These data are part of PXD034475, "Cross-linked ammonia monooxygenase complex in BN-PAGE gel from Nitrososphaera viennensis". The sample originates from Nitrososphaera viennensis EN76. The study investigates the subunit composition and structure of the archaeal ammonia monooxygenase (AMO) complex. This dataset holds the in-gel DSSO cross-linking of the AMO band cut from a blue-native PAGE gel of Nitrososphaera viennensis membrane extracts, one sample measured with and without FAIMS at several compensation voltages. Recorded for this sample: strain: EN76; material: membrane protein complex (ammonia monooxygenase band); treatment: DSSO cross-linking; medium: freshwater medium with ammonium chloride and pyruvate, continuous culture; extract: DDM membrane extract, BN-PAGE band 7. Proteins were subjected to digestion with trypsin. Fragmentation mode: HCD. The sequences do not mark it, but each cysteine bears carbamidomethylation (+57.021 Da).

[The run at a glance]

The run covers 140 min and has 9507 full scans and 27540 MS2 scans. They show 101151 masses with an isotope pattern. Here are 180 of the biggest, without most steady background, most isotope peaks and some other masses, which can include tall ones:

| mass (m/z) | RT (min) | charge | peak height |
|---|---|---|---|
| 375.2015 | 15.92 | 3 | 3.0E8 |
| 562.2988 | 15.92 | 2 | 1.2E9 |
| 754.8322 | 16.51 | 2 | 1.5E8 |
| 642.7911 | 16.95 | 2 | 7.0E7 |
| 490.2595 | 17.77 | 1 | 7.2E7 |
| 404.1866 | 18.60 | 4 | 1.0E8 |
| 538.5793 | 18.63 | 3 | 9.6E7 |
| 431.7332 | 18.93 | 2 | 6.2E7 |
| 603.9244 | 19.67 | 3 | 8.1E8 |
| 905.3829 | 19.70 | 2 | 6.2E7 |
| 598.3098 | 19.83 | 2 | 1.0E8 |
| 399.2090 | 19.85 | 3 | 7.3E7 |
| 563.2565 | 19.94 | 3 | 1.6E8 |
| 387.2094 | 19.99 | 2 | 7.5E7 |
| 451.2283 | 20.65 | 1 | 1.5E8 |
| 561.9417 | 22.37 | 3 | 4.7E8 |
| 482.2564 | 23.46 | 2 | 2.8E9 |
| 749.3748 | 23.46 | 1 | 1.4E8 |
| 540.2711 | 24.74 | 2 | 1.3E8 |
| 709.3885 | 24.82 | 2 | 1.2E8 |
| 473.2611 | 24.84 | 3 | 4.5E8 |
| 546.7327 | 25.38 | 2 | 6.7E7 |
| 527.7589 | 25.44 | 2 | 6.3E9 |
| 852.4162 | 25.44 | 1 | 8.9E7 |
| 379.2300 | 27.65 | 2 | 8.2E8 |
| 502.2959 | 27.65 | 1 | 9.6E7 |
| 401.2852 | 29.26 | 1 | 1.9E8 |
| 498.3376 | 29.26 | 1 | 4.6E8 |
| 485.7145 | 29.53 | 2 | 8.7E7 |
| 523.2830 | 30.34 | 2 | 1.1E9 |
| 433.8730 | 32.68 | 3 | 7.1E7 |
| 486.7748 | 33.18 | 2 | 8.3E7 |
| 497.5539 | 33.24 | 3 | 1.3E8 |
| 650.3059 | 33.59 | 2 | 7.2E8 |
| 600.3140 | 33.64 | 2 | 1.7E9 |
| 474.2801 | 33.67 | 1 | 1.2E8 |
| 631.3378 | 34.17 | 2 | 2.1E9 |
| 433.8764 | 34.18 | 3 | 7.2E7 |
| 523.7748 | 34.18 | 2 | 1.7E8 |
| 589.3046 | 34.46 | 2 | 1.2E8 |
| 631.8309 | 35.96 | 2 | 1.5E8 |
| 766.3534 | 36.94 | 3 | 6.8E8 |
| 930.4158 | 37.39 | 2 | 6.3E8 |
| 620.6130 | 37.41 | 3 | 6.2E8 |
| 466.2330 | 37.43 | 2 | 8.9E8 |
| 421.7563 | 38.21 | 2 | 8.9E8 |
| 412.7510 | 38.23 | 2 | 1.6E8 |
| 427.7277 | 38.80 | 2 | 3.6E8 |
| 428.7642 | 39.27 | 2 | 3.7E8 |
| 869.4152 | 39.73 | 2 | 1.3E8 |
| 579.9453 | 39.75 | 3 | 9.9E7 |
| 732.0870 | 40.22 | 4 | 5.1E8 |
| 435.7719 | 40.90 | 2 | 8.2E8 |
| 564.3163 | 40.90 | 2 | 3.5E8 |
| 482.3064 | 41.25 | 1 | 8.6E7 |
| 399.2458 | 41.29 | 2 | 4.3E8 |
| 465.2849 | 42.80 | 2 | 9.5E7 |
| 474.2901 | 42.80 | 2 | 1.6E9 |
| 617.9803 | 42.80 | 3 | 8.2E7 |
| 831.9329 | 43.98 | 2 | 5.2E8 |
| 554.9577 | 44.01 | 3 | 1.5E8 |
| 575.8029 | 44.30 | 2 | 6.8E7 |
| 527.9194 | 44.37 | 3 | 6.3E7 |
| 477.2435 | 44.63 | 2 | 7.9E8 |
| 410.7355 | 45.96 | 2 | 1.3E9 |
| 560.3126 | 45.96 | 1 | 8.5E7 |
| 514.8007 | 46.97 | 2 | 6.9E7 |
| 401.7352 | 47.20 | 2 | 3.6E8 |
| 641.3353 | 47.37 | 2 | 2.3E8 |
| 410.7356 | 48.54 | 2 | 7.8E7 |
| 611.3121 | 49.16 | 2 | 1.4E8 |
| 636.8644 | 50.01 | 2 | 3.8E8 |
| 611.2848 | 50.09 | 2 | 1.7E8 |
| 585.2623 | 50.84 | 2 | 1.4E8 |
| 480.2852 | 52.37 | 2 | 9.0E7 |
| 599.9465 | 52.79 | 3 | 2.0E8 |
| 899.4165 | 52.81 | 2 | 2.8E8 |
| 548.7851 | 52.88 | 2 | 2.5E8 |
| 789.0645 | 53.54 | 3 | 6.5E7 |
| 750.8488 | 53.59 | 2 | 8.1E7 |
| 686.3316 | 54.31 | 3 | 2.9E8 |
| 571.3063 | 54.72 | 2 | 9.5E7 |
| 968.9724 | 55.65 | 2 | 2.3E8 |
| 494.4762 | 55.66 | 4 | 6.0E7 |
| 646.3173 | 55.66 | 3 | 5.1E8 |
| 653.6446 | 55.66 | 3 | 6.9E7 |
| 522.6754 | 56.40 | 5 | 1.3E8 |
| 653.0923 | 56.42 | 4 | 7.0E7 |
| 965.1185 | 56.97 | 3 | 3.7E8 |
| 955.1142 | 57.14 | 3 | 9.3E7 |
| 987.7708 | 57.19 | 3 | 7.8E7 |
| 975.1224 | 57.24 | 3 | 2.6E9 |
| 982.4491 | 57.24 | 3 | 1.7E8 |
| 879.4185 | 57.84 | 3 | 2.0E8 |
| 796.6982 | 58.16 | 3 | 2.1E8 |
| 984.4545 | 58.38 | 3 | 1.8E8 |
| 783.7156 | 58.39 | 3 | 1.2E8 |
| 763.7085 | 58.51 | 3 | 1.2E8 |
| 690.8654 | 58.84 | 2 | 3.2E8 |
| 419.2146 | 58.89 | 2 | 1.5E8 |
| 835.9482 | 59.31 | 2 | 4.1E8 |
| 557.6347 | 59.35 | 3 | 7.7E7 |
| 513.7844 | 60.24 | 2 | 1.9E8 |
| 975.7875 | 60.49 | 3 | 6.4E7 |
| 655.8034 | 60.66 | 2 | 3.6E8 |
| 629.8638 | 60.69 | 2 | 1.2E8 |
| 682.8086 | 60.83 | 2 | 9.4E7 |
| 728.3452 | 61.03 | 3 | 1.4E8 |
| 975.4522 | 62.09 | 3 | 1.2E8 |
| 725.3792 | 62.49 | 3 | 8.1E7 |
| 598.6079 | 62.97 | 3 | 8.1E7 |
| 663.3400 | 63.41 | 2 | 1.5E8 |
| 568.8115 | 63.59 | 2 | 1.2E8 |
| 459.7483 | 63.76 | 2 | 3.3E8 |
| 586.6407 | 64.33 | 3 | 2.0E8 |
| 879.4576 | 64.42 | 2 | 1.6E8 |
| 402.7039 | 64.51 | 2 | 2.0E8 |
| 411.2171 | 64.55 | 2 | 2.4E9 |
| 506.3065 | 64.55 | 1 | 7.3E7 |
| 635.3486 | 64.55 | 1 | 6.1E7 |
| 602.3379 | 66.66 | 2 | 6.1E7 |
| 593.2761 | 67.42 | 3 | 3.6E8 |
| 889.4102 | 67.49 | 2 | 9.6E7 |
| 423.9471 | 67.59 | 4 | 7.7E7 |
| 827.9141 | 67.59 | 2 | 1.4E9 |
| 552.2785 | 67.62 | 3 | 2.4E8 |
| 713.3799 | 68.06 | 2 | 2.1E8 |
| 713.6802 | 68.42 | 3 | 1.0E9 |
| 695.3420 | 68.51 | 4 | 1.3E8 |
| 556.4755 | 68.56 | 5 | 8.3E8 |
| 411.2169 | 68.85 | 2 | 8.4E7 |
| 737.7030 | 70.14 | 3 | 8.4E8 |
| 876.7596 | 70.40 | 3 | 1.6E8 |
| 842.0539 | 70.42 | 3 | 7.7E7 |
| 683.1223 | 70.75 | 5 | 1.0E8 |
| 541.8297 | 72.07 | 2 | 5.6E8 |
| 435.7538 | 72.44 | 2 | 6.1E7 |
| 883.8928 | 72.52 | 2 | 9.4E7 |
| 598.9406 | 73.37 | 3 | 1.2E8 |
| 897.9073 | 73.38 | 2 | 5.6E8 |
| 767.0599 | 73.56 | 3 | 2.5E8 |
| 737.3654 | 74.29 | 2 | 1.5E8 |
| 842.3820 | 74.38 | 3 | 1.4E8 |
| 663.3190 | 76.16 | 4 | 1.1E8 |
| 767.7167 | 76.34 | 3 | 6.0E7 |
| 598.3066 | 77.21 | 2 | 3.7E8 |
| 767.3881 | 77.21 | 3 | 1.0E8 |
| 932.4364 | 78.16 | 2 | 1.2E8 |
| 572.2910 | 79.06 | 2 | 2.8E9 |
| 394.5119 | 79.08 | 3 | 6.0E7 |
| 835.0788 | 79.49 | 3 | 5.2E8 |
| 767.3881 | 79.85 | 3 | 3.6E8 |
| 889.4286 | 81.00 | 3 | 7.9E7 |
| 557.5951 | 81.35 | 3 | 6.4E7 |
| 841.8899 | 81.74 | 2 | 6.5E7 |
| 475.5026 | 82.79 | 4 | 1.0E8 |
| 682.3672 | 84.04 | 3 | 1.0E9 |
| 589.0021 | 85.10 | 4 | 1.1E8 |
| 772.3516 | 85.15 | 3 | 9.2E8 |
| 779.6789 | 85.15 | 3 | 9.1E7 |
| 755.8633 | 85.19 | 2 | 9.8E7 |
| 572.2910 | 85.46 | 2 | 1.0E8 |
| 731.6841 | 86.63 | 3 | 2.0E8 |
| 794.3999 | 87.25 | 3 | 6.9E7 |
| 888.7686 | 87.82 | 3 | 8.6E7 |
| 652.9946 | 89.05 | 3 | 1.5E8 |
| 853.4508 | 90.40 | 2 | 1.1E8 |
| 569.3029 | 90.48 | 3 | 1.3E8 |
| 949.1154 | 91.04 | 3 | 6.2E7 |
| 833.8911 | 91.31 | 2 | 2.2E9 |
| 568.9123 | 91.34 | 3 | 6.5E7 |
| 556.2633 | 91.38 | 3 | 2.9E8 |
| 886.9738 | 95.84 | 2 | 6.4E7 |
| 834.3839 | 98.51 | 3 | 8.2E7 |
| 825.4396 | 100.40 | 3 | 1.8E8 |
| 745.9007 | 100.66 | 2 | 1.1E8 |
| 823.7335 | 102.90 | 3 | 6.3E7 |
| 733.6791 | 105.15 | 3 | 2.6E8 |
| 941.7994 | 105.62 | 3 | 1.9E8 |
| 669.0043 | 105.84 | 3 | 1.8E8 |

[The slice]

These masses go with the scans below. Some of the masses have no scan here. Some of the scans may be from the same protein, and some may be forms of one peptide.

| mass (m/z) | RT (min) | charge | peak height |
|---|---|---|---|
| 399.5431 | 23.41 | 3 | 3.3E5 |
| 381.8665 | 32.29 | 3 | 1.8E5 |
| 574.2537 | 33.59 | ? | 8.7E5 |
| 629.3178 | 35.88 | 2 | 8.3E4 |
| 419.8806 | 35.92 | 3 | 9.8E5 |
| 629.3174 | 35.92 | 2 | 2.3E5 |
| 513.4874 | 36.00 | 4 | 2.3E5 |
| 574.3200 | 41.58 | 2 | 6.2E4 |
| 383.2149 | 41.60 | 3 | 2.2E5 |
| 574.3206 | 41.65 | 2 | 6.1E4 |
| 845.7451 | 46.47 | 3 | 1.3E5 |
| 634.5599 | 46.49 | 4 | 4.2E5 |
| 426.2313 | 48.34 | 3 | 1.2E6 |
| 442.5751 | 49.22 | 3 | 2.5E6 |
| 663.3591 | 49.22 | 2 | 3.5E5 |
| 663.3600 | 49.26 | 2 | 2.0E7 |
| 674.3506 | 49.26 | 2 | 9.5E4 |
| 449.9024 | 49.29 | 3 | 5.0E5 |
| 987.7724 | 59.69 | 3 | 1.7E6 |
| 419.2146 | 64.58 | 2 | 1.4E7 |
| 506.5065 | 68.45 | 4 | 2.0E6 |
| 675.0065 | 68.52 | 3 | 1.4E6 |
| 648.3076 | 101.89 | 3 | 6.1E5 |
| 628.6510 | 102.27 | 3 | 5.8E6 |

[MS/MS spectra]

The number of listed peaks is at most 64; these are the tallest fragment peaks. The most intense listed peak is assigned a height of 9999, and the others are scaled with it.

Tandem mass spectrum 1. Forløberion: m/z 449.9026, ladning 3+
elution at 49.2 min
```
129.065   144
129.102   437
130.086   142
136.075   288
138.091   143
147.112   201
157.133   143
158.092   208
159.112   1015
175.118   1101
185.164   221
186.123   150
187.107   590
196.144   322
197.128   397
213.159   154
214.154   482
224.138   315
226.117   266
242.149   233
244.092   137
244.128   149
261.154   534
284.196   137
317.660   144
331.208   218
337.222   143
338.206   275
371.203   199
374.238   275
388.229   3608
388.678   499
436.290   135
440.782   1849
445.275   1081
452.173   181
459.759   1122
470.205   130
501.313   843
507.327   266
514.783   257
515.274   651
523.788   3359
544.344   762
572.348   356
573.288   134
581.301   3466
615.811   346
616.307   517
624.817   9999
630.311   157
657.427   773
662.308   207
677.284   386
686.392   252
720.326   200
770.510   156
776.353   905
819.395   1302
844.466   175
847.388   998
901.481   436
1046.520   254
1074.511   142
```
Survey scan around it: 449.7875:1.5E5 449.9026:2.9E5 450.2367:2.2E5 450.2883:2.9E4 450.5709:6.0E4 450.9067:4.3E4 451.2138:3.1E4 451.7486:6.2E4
Best candidate: VSDQPINAIGGVR with a sodium ion in place of a proton (+21.982 Da); the site is not settled
Est. probability: 90%
From: A-type ATP synthase subunit E (atpE, A0A060HIZ5)
Identified fragments:
  624.817 y12++
  388.229 y4+
  581.301 y11++
  819.395 a8+
  175.118 y1+
  159.112 a2+
  847.388 b8+
  776.353 b7+
  501.313 y5+
  187.107 b2+
  616.307 y12-NH3++
  572.348 y6+
  615.811 y12-H2O++
  226.117 int(QP)
  1046.520 a11+
  686.392 y7+
  242.149 int(AIG)
  331.208 y3+
  158.092 y1-NH3+
  662.308 b6+
  371.203 y4-NH3+
  452.173 b4+
  1074.511 b11+

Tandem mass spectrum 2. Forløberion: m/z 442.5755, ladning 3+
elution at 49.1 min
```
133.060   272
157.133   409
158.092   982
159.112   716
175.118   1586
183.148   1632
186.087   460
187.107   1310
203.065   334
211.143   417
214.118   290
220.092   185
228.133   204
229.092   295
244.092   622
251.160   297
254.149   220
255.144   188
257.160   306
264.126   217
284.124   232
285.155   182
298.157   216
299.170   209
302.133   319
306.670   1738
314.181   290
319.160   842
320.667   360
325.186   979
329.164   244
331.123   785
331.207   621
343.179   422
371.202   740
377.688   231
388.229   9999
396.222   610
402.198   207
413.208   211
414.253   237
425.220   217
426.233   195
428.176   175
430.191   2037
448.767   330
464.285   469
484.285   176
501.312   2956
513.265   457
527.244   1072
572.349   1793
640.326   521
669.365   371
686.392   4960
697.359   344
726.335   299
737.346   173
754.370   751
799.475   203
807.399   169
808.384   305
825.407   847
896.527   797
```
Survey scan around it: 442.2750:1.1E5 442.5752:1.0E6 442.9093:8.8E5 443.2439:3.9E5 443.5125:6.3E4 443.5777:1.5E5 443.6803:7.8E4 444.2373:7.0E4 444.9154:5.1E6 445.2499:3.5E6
Relative to scan 1, this peptide measures about 21.98 Da lighter. Shared peaks include scan 1's b2+, y1+, y3+, y4+, y5+, y6+ and y7+. Shifted by that mass: scan 1's b4+ to 430.191, b6+ to 640.326, b7+ to 754.370, b8+ to 825.407.
Best candidate: VSDQPINAIGGVR
Est. probability: 99%
From: A-type ATP synthase subunit E (atpE, A0A060HIZ5)
Identified fragments:
  388.229 y4+
  686.392 y7+
  501.312 y5+
  430.191 b4+
  572.349 y6+
  183.148 int(PI-CO)
  175.118 y1+
  187.107 b2+
  527.244 b5+
  158.092 y1-NH3+
  325.186 int(PIN)
  825.407 b8+
  896.527 y9+
  331.123 int(SDQ)
  754.370 b7+
  371.202 y4-NH3+
  159.112 a2+
  244.092 int(DQ)
  331.207 y3+
  396.222 int(PINA)
  640.326 b6+
  186.087 int(NA)
  211.143 int(PI)
  669.365 y7-NH3+
  203.065 int(SD)
  448.767 y9++
  302.133 b3+
  257.160 y2-NH3+
  808.384 b8-NH3+
  251.160 y5++
  314.181 y3-NH3+
  214.118 int(GGV)
  284.124 b3-H2O+
  299.170 int(INA)
  402.198 a4+
  228.133 int(IN)
  799.475 y8+
  484.285 y5-NH3+
  428.176 int(SDQP)
  737.346 b7-NH3+
  807.399 b8-H2O+

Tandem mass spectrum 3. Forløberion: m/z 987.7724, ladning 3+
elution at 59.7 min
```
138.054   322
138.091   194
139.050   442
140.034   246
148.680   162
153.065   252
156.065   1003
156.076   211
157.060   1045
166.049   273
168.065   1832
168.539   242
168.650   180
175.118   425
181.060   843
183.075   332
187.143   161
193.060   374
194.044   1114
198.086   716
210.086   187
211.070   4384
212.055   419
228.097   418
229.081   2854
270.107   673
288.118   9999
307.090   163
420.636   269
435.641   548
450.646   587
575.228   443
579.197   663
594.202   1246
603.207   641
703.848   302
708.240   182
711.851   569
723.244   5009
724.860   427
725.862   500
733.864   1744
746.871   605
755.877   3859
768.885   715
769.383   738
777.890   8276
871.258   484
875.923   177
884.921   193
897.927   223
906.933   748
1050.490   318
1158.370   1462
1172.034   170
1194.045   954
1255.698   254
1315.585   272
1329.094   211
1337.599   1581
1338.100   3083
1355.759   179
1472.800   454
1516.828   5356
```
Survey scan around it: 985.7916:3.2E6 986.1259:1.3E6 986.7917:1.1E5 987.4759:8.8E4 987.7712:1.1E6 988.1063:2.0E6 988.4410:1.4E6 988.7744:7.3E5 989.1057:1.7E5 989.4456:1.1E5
Best candidate: no confident match

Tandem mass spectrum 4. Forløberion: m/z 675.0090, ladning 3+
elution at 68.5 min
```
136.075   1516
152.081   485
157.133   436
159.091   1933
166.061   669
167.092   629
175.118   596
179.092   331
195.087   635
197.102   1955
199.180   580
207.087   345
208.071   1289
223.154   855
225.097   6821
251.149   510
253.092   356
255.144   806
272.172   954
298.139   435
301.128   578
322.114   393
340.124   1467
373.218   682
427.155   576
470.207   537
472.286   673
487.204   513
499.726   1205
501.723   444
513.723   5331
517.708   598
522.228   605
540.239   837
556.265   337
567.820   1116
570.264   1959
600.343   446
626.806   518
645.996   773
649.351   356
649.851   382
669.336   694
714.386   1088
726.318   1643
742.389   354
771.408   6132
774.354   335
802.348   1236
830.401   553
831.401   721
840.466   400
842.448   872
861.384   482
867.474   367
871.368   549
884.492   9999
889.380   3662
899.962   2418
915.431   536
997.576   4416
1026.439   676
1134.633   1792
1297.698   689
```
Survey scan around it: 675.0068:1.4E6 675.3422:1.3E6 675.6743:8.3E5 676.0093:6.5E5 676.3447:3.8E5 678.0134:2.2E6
Best candidate: SHDSLWYHILGNQVTPR
Est. probability: 99%
From: Radical SAM domain protein (NVIE_028400, A0A060HKS1)
Identified fragments:
  884.492 y8+
  225.097 b2+
  771.408 y7+
  513.723 b8++
  997.576 y9+
  889.380 b7+
  899.962 y15++
  570.264 b9++
  197.102 a2+
  159.091 imm W
  1134.633 y10+
  726.318 b6+
  136.075 imm Y
  340.124 b3+
  567.820 y10++
  714.386 y6+
  272.172 y2+
  842.448 y14++
  223.154 int(HI-CO)
  540.239 b5+
  255.144 y2-NH3+
  645.996 y16+++
  669.336 p-NH3+++
  1297.698 y11+
  373.218 y3+
  1026.439 b8+
  472.286 y4+
  522.228 b5-H2O+
  175.118 y1+
  301.128 int(YH)
  427.155 b4+
  871.368 b7-H2O+
  626.806 b10++
  487.204 int(WYH)
  251.149 int(HI)
  861.384 a7+
  600.343 y5+
  322.114 b3-H2O+
  649.851 y11++ iso1
  253.092 int(HD)
  649.351 y11++
  742.389 y12++
  207.087 b2-H2O+

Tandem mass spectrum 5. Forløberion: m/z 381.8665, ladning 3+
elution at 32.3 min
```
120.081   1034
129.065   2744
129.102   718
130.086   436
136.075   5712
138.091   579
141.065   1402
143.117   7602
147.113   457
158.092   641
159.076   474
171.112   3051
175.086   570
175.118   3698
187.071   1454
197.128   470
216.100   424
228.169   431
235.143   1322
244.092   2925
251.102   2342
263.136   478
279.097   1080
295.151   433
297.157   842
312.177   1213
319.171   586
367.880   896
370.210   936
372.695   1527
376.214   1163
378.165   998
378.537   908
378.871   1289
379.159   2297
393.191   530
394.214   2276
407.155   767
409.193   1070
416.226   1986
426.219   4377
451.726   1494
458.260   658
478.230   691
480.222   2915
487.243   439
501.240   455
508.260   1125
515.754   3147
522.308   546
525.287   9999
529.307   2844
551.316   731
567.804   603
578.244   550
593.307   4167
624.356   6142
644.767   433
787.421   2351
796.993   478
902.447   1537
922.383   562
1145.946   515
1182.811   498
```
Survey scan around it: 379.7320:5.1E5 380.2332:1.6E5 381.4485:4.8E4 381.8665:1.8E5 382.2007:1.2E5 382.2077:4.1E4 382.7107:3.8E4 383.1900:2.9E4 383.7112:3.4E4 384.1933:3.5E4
Best candidate: LGADYVVNHR
Est. probability: 99%
From: Putative NAD-dependent alcohol dehydrogenase (NVIE_018980, A0A060HSL0)
Identified fragments:
  525.287 y4+
  143.117 a2+
  624.356 y5+
  136.075 imm Y
  426.219 y3+
  175.118 y1+
  515.754 y9++
  171.112 b2+
  244.092 int(GAD)
  129.065 int(GA)
  787.421 y6+
  251.102 int(DY-CO)
  394.214 y6++
  902.447 y7+
  451.726 y7++
  187.071 int(AD)
  235.143 int(YV-CO)
  312.177 y2+
  508.260 y4-NH3+
  279.097 int(DY)
  409.193 y3-NH3+
  378.165 int(DYV)
  407.155 int(GADY)
  158.092 y1-NH3+
  263.136 int(YV)
  159.076 int(AD-CO)
  487.243 y8++
  295.151 y2-NH3+

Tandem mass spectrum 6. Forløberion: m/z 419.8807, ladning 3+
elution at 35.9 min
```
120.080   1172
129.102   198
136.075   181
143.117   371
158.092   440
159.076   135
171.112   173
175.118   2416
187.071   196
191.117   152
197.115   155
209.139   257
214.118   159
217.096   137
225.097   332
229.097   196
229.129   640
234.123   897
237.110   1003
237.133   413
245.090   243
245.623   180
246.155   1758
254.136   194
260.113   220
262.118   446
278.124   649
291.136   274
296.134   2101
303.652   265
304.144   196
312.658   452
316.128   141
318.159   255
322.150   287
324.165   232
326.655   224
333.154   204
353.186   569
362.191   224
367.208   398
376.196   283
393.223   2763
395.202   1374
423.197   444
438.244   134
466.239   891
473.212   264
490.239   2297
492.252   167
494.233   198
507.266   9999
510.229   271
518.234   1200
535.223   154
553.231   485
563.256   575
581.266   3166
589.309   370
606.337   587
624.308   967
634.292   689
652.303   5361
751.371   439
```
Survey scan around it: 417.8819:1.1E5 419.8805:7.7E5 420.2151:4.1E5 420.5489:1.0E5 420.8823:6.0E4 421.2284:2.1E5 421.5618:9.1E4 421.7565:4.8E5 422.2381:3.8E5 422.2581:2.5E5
Best candidate: ASHVADAVNFAR
Est. probability: 99%
From: Probable cytosol aminopeptidase (pepA, A0A060HHF3)
Identified fragments:
  507.266 y4+
  652.303 b7+
  581.266 b6+
  393.223 y3+
  175.118 y1+
  490.239 y4-NH3+
  296.134 b3+
  246.155 y2+
  395.202 b4+
  120.080 imm F
  624.308 a7+
  234.123 int(NF-CO)
  466.239 b5+
  634.292 b7-H2O+
  278.124 b3-H2O+
  229.129 y2-NH3+
  606.337 y5+
  563.256 b6-H2O+
  262.118 int(NF)
  423.197 int(HVAD)
  158.092 y1-NH3+
  751.371 b8+
  237.133 int(HV)
  367.208 a4+
  143.117 int(VA-CO)
  589.309 y5-NH3+
  225.097 int(SH)
  291.136 b6++
  209.139 int(HV-CO)
  324.165 int(SHV)
  326.655 b7++
  333.154 int(NFA)
  187.071 int(AD)
  254.136 y4++
  245.623 y4-NH3++
  171.112 int(VA)
  214.118 int(VN)
  197.115 y3++
  159.076 b2+
  438.244 a5+

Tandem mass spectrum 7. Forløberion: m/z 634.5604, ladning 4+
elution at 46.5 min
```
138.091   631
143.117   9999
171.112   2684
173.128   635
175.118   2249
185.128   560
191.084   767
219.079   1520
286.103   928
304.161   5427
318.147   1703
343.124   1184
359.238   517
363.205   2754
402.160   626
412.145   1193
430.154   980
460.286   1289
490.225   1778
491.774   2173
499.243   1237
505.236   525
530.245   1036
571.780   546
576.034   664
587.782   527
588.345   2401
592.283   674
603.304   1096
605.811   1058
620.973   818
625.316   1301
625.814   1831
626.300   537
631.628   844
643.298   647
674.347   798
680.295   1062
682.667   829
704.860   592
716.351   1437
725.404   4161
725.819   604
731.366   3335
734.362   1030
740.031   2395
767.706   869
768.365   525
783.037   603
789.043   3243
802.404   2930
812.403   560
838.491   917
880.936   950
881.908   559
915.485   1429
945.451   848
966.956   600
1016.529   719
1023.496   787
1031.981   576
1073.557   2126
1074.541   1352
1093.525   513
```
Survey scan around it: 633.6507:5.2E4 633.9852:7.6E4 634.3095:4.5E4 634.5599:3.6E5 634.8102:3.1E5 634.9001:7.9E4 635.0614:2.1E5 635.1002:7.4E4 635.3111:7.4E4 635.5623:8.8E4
Best candidate: GIM[Oxidation]ATGVEHTNPTHGTLAGAIADER
Est. probability: 99%
From: Radical SAM domain protein (NVIE_028400, A0A060HKS1)
Identified fragments:
  143.117 a2+
  304.161 y2+
  731.366 y7+
  789.043 y23+++
  802.404 y8+
  171.112 b2+
  740.031 y22+++
  175.118 y1+
  1073.557 y11+
  490.225 b5+
  318.147 b3+
  219.079 int(M[Oxidation]A)
  716.351 y21+++
  915.485 y9+
  603.304 y5+
  605.811 y12++
  880.936 y17++
  945.451 y18++
  682.667 b21+++
  674.347 y6+
  1023.496 b21++
  191.084 int(M[Oxidation]A-CO)
  1016.529 y10+
  402.160 y3-NH3+
  966.956 b20++
  704.860 y14++
  185.128 int(LA)
  812.403 y16++

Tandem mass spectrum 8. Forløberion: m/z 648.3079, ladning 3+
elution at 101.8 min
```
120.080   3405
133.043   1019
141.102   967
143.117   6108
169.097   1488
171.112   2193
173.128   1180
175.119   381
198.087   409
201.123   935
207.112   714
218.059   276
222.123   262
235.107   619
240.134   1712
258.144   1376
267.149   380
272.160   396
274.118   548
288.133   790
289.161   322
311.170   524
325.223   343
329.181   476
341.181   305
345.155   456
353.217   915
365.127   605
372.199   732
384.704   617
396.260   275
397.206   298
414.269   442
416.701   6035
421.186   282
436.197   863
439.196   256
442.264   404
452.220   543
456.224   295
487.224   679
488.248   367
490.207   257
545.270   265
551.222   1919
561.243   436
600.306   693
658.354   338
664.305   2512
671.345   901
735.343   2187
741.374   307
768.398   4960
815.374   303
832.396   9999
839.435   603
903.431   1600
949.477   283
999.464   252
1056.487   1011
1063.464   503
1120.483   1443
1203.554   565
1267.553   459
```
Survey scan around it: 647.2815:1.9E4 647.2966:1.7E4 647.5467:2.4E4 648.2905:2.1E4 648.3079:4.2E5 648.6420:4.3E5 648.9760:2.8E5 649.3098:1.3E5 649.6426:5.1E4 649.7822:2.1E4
Best candidate: GISLASFFGCAPALDM[Oxidation]NR
Est. probability: 99%
From: Radical SAM domain protein (NVIE_028400, A0A060HKS1)
Identified fragments:
  832.396 y7+
  143.117 a2+
  416.701 y7++
  768.398 y7-CH4SO+
  120.080 imm F
  664.305 y5+
  171.112 b2+
  735.343 y6+
  551.222 y4+
  240.134 b3-H2O+
  903.431 y8+
  169.097 int(AP)
  1120.483 y10+
  258.144 b3+
  173.128 int(IS-CO)
  133.043 imm C(cam)
  1056.487 y10-CH4SO+
  141.102 int(AP-CO)
  201.123 int(IS)
  353.217 b4-H2O+
  671.345 y6-CH4SO+
  436.197 y3+
  372.199 y3-CH4SO+
  207.112 int(SF-CO)
  600.306 y5-CH4SO+
  487.224 y4-CH4SO+
  235.107 int(SF)
  384.704 y7-CH4SO++
  365.127 int(FGC)
  839.435 y8-CH4SO+
  1203.554 y11-CH4SO+
  452.220 y8++
  1063.464 y9+
  1267.553 y11+
  414.269 a5+
  442.264 b5+
  272.160 int(SLA)
  175.119 y1+
  658.354 b7-H2O+
  289.161 y2+
  815.374 y7-NH3+
  397.206 int(PALD)
  218.059 int(GC)
  439.196 int(SFFG)
  999.464 y9-CH4SO+

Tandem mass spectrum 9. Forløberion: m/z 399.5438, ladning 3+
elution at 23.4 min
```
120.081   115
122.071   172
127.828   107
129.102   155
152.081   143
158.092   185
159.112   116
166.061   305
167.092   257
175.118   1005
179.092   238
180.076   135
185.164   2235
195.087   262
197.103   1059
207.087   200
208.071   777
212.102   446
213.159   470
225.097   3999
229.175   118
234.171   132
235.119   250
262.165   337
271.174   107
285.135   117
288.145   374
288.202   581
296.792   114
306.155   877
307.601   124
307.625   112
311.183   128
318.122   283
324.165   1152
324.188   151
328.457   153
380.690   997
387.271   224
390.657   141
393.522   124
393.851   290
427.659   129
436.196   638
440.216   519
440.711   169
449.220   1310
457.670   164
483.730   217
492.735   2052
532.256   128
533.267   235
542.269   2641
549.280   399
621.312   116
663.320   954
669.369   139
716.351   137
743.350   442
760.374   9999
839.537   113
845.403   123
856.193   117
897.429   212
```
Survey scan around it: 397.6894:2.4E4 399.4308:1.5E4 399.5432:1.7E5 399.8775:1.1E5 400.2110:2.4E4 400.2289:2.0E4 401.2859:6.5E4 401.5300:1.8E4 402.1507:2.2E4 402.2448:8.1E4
Best candidate: IVSHPNLTCR
Est. probability: 99%
From: Putative NAD-dependent alcohol dehydrogenase (NVIE_018980, A0A060HSL0)
Identified fragments:
  760.374 y6+
  225.097 int(SH)
  542.269 y9++
  185.164 a2+
  492.735 y8++
  449.220 y7++
  324.165 int(VSH)
  197.103 int(SH-CO)
  175.118 y1+
  380.690 y6++
  663.320 y5+
  306.155 int(VSH-H2O)
  436.196 y3+
  440.216 y7-H2O++
  213.159 b2+
  212.102 int(PN)
  743.350 y6-NH3+
  549.280 y4+
  318.122 y2-NH3+
  235.119 int(HP)
  533.267 y9-H2O++
  483.730 y8-H2O++
  897.429 y7+
  207.087 int(SH-H2O)
  158.092 y1-NH3+
  440.711 y7-NH3++
  532.256 y4-NH3+

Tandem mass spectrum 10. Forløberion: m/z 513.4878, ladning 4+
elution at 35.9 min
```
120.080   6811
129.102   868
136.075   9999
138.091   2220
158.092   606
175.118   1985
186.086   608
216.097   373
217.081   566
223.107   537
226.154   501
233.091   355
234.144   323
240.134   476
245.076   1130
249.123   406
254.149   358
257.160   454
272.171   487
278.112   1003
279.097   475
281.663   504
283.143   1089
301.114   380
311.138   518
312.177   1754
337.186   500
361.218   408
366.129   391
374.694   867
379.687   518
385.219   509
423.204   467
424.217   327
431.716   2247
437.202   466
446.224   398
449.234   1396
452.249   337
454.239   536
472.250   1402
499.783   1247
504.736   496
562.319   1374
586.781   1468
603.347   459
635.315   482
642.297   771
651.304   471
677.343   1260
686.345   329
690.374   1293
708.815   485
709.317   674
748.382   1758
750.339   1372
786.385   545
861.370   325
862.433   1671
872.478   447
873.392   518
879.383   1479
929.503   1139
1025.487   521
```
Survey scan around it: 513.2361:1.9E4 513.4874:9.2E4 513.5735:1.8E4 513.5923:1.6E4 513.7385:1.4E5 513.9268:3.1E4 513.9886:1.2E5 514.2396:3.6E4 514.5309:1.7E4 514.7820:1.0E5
Best candidate: KQQSYDEFYNADLHHR
Est. probability: 99%
From: Radical SAM domain protein (NVIE_028400, A0A060HKS1)
Identified fragments:
  136.075 imm Y
  120.080 b2-H2O++
  431.716 y7++
  175.118 y1+
  748.382 y6+
  312.177 y2+
  862.433 y7+
  879.383 b7+
  586.781 y9++
  472.250 b4+
  449.234 y3+
  562.319 y4+
  750.339 b6+
  677.343 y5+
  245.076 int(DE)
  283.143 int(FY-CO)
  278.112 int(YN)
  374.694 y6++
  642.297 y10-H2O++
  709.317 y11++ iso1
  186.086 int(NA)
  158.092 y1-NH3+
  217.081 int(DE-CO)
  454.239 b4-H2O+
  1025.487 y8+
  311.138 int(FY)
  385.219 b3+
  281.663 y4++
  504.736 y8-NH3++
  708.815 y11++
  635.315 b5+
  240.134 b2-NH3+
  279.097 int(YD)
  651.304 y10++
  423.204 y7-NH3++
  257.160 b2+
  366.129 int(SYD)
  301.114 int(NAD)
  216.097 int(QS)
  861.370 b7-H2O+

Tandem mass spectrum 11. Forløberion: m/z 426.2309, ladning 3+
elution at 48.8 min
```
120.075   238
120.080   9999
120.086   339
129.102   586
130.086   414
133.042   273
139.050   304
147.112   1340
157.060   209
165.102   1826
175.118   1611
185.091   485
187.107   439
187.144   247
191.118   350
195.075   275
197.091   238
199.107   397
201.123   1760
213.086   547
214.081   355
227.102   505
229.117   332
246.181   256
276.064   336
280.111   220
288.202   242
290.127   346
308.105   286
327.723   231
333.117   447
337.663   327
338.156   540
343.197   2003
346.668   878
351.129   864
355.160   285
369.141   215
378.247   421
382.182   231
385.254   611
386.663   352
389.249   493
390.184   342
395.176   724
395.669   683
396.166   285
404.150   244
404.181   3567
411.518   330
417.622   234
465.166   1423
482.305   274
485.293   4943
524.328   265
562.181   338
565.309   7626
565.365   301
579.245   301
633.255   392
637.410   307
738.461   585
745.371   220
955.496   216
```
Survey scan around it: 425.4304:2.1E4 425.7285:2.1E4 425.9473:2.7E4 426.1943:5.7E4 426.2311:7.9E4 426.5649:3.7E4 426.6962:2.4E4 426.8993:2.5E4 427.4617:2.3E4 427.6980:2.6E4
Best candidate: FCDVTLRPLR
Est. probability: 99%
From: Radical SAM domain protein (NVIE_028400, A0A060HKS1)
Identified fragments:
  120.080 imm F
  565.309 y9++
  485.293 y8++
  201.123 int(VT)
  175.118 y1+
  385.254 y3+
  738.461 y6-NH3+
  378.247 y6++
  276.064 int(CD)
  637.410 y5-NH3+
  308.105 b2+
  133.042 imm C(cam)
  524.328 y4-NH3+
  288.202 y2+
  327.723 y5++
  280.111 a2+

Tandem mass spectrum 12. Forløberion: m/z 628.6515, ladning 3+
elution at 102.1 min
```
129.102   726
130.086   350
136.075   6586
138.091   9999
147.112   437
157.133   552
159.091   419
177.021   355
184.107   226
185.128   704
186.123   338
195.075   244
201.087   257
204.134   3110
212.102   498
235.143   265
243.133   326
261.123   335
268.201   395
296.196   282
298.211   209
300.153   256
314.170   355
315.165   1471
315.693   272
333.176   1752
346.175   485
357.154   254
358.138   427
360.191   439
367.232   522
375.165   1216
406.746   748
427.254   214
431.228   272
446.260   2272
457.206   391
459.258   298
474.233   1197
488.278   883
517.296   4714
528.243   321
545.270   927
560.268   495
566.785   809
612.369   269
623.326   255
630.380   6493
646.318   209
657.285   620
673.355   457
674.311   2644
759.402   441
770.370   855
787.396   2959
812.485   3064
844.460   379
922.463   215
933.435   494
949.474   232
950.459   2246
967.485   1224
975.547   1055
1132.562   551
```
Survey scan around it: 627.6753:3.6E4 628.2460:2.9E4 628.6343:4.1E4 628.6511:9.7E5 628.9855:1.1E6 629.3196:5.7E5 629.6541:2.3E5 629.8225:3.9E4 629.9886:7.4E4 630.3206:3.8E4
Best candidate: no confident match

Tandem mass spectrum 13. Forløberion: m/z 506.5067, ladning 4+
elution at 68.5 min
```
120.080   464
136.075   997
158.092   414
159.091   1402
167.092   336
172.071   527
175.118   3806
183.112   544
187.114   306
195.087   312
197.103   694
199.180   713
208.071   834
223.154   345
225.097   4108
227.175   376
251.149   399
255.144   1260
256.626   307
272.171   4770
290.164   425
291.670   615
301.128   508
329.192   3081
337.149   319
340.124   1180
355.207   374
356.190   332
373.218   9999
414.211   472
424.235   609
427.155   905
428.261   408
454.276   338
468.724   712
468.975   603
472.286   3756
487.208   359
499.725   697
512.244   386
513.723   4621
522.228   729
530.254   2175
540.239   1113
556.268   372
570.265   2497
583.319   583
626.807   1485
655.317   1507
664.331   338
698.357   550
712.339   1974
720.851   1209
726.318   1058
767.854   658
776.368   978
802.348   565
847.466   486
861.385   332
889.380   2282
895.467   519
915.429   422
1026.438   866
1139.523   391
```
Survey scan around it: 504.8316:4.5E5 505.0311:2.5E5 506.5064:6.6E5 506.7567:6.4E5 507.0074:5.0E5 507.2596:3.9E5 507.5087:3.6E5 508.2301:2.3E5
The same neutral mass as scan 4, at another charge and at about the same time. The peaks in common include scan 4's b8+, b8++, b9++, b10++, y1+, y2+, y3+ and y4+.
Best candidate: SHDSLWYHILGNQVTPR
Est. probability: 99%
From: Radical SAM domain protein (NVIE_028400, A0A060HKS1)
Identified fragments:
  373.218 y3+
  272.171 y2+
  513.723 b8++
  225.097 b2+
  175.118 y1+
  472.286 y4+
  570.265 b9++
  889.380 b7+
  712.339 b12++
  655.317 b11++
  626.807 b10++
  159.091 imm W
  255.144 y2-NH3+
  340.124 b3+
  540.239 b5+
  726.318 b6+
  136.075 imm Y
  776.368 b13++
  427.155 b4+
  1026.438 b8+
  522.228 b5-H2O+
  199.180 int(IL-CO)
  197.103 a2+
  767.854 b13-NH3++
  291.670 y5-H2O++
  583.319 y5-NH3+
  172.071 int(GN)
  301.128 int(YH)
  414.211 int(YHI)
  158.092 y1-NH3+
  251.149 int(HI)
  1139.523 b9+
  512.244 a5+
  227.175 int(IL)
  355.207 y3-H2O+
  487.208 int(WYH)
  223.154 int(HI-CO)
  454.276 y4-H2O+
  861.385 a7+
  356.190 y3-NH3+
  187.114 y3++

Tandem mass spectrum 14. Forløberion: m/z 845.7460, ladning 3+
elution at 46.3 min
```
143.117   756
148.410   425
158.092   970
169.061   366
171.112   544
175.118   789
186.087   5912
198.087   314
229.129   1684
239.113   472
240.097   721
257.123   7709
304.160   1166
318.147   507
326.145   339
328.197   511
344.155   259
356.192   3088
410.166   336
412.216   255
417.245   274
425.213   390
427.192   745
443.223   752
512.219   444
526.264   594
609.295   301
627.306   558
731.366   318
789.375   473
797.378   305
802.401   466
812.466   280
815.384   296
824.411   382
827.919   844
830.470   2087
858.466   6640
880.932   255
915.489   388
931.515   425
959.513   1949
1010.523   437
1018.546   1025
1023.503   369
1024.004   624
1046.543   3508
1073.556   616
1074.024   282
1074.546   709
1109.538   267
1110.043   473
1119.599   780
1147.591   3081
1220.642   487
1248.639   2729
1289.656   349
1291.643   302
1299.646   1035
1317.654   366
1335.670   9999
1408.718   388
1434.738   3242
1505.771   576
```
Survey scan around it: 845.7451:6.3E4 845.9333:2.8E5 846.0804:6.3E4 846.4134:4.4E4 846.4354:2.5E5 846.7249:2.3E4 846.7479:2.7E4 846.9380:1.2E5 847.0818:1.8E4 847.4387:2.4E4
Same neutral mass as scan 7, at another charge and at about the same time. The peaks in common include that scan's b21++, y1+, y2+, y7+, y8+, y9+, y11+ and y17++.
Best candidate: GIM[Oxidation]ATGVEHTNPTHGTLAGAIADER
Est. probability: 90%
From: Radical SAM domain protein (NVIE_028400, A0A060HKS1)
Identified fragments:
  304.160 y2+
  158.092 y1-NH3+
  175.118 y1+
  143.117 a2+
  1024.004 b21++ iso1
  1073.556 y11+
  171.112 b2+
  318.147 b3+
  1110.043 y22++ iso1
  802.401 y8+
  915.489 y9+
  1408.718 y14+
  824.411 p-CH4SO+++
  1023.503 b21++
  731.366 y7+
  1074.024 y21++
  1109.538 y22++
  880.932 y17++

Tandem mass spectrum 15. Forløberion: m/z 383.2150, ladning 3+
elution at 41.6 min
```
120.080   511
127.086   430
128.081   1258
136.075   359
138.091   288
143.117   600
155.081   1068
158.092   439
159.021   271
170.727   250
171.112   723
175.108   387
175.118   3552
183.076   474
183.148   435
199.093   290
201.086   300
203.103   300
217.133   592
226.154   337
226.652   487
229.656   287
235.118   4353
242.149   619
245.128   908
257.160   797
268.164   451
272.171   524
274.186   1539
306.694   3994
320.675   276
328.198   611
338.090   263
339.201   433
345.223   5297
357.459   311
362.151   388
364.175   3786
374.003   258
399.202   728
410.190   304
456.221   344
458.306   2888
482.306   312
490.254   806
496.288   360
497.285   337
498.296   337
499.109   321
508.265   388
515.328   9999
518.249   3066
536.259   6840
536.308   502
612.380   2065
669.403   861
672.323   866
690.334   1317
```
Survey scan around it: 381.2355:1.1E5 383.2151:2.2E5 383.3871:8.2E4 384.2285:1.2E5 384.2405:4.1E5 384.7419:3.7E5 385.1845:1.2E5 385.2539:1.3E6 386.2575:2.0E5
Best candidate: HPFPGPGLAVR
Est. probability: 99%
From: GMP synthase [glutamine-hydrolyzing] (guaA, A0A060HM86)
Identified fragments:
  515.328 y5+
  536.259 b5+
  345.223 y3+
  235.118 b2+
  306.694 y6++
  364.175 b3-H2O+
  175.118 y1+
  518.249 b5-H2O+
  458.306 y4+
  612.380 y6+
  274.186 y2+
  690.334 b7+
  155.081 int(PG)
  245.128 int(PF)
  672.323 b7-H2O+
  669.403 y7+
  257.160 y2-NH3+
  399.202 int(PFPG)
  171.112 int(GL)
  242.149 int(GLA)
  328.198 y3-NH3+
  143.117 int(GL-CO)
  217.133 int(PF-CO)
  120.080 imm F
  268.164 int(PGL)
  158.092 y1-NH3+
  339.201 int(PGLA)
  127.086 int(PG-CO)
  508.265 a5+
  229.656 y4++

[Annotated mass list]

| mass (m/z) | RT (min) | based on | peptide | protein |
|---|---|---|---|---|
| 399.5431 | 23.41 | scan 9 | IVSHPNLTCR | Putative NAD-dependent alcohol dehydrogenase (A0A060HSL0) |
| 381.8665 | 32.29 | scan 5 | LGADYVVNHR | Putative NAD-dependent alcohol dehydrogenase (A0A060HSL0) |
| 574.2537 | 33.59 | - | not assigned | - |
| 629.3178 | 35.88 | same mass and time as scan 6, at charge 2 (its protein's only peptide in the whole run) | ASHVADAVNFAR | pepA (rests on one peptide) |
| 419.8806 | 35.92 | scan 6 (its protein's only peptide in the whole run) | ASHVADAVNFAR | pepA (rests on one peptide) |
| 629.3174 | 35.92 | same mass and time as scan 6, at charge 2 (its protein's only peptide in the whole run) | ASHVADAVNFAR | pepA (rests on one peptide) |
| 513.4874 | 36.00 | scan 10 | KQQSYDEFYNADLHHR | Radical SAM domain protein (A0A060HKS1) |
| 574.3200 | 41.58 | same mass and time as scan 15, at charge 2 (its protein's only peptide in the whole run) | HPFPGPGLAVR | guaA (rests on one peptide) |
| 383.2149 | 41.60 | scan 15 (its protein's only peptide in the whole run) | HPFPGPGLAVR | guaA (rests on one peptide) |
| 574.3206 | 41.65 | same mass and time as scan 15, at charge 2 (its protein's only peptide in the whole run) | HPFPGPGLAVR | guaA (rests on one peptide) |
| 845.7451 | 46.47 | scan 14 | GIM[Oxidation]ATGVEHTNPTHGTLAGAIADER | Radical SAM domain protein (A0A060HKS1) |
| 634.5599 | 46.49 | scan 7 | GIM[Oxidation]ATGVEHTNPTHGTLAGAIADER | Radical SAM domain protein (A0A060HKS1) |
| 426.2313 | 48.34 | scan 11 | FCDVTLRPLR | Radical SAM domain protein (A0A060HKS1) |
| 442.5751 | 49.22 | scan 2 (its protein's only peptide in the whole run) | VSDQPINAIGGVR | atpE (rests on one peptide) |
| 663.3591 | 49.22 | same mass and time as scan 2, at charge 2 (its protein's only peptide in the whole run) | VSDQPINAIGGVR | atpE (rests on one peptide) |
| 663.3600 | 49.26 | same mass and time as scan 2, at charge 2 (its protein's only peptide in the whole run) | VSDQPINAIGGVR | atpE (rests on one peptide) |
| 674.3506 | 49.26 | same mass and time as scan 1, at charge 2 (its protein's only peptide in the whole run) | VSDQPINAIGGVR with a sodium ion in place of a proton (+21.982 Da); the site is not settled | atpE (rests on one peptide) |
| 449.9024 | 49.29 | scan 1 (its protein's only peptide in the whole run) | VSDQPINAIGGVR + a sodium ion in place of a proton (+21.982 Da) (site open) | atpE (rests on one peptide) |
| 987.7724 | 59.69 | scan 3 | not assigned | - |
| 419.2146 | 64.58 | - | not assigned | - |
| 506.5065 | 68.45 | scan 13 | SHDSLWYHILGNQVTPR | Radical SAM domain protein (A0A060HKS1) |
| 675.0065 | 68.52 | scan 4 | SHDSLWYHILGNQVTPR | Radical SAM domain protein (A0A060HKS1) |
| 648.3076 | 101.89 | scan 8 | GISLASFFGCAPALDM[Oxidation]NR | Radical SAM domain protein (A0A060HKS1) |
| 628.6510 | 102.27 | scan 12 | not assigned | - |

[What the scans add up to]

- Scans 4, 7, 8, 10, 11, 13 and 14: 5 peptides of Radical SAM domain protein (NVIE_028400, A0A060HKS1). These scans cover residues 21-55, 137-152, 284-293 and 349-373 of its 575 residues.
- Scans 5 and 9: 2 peptides of Putative NAD-dependent alcohol dehydrogenase (NVIE_018980, A0A060HSL0). These scans cover residues 103-112 and 231-240 of its 366 residues.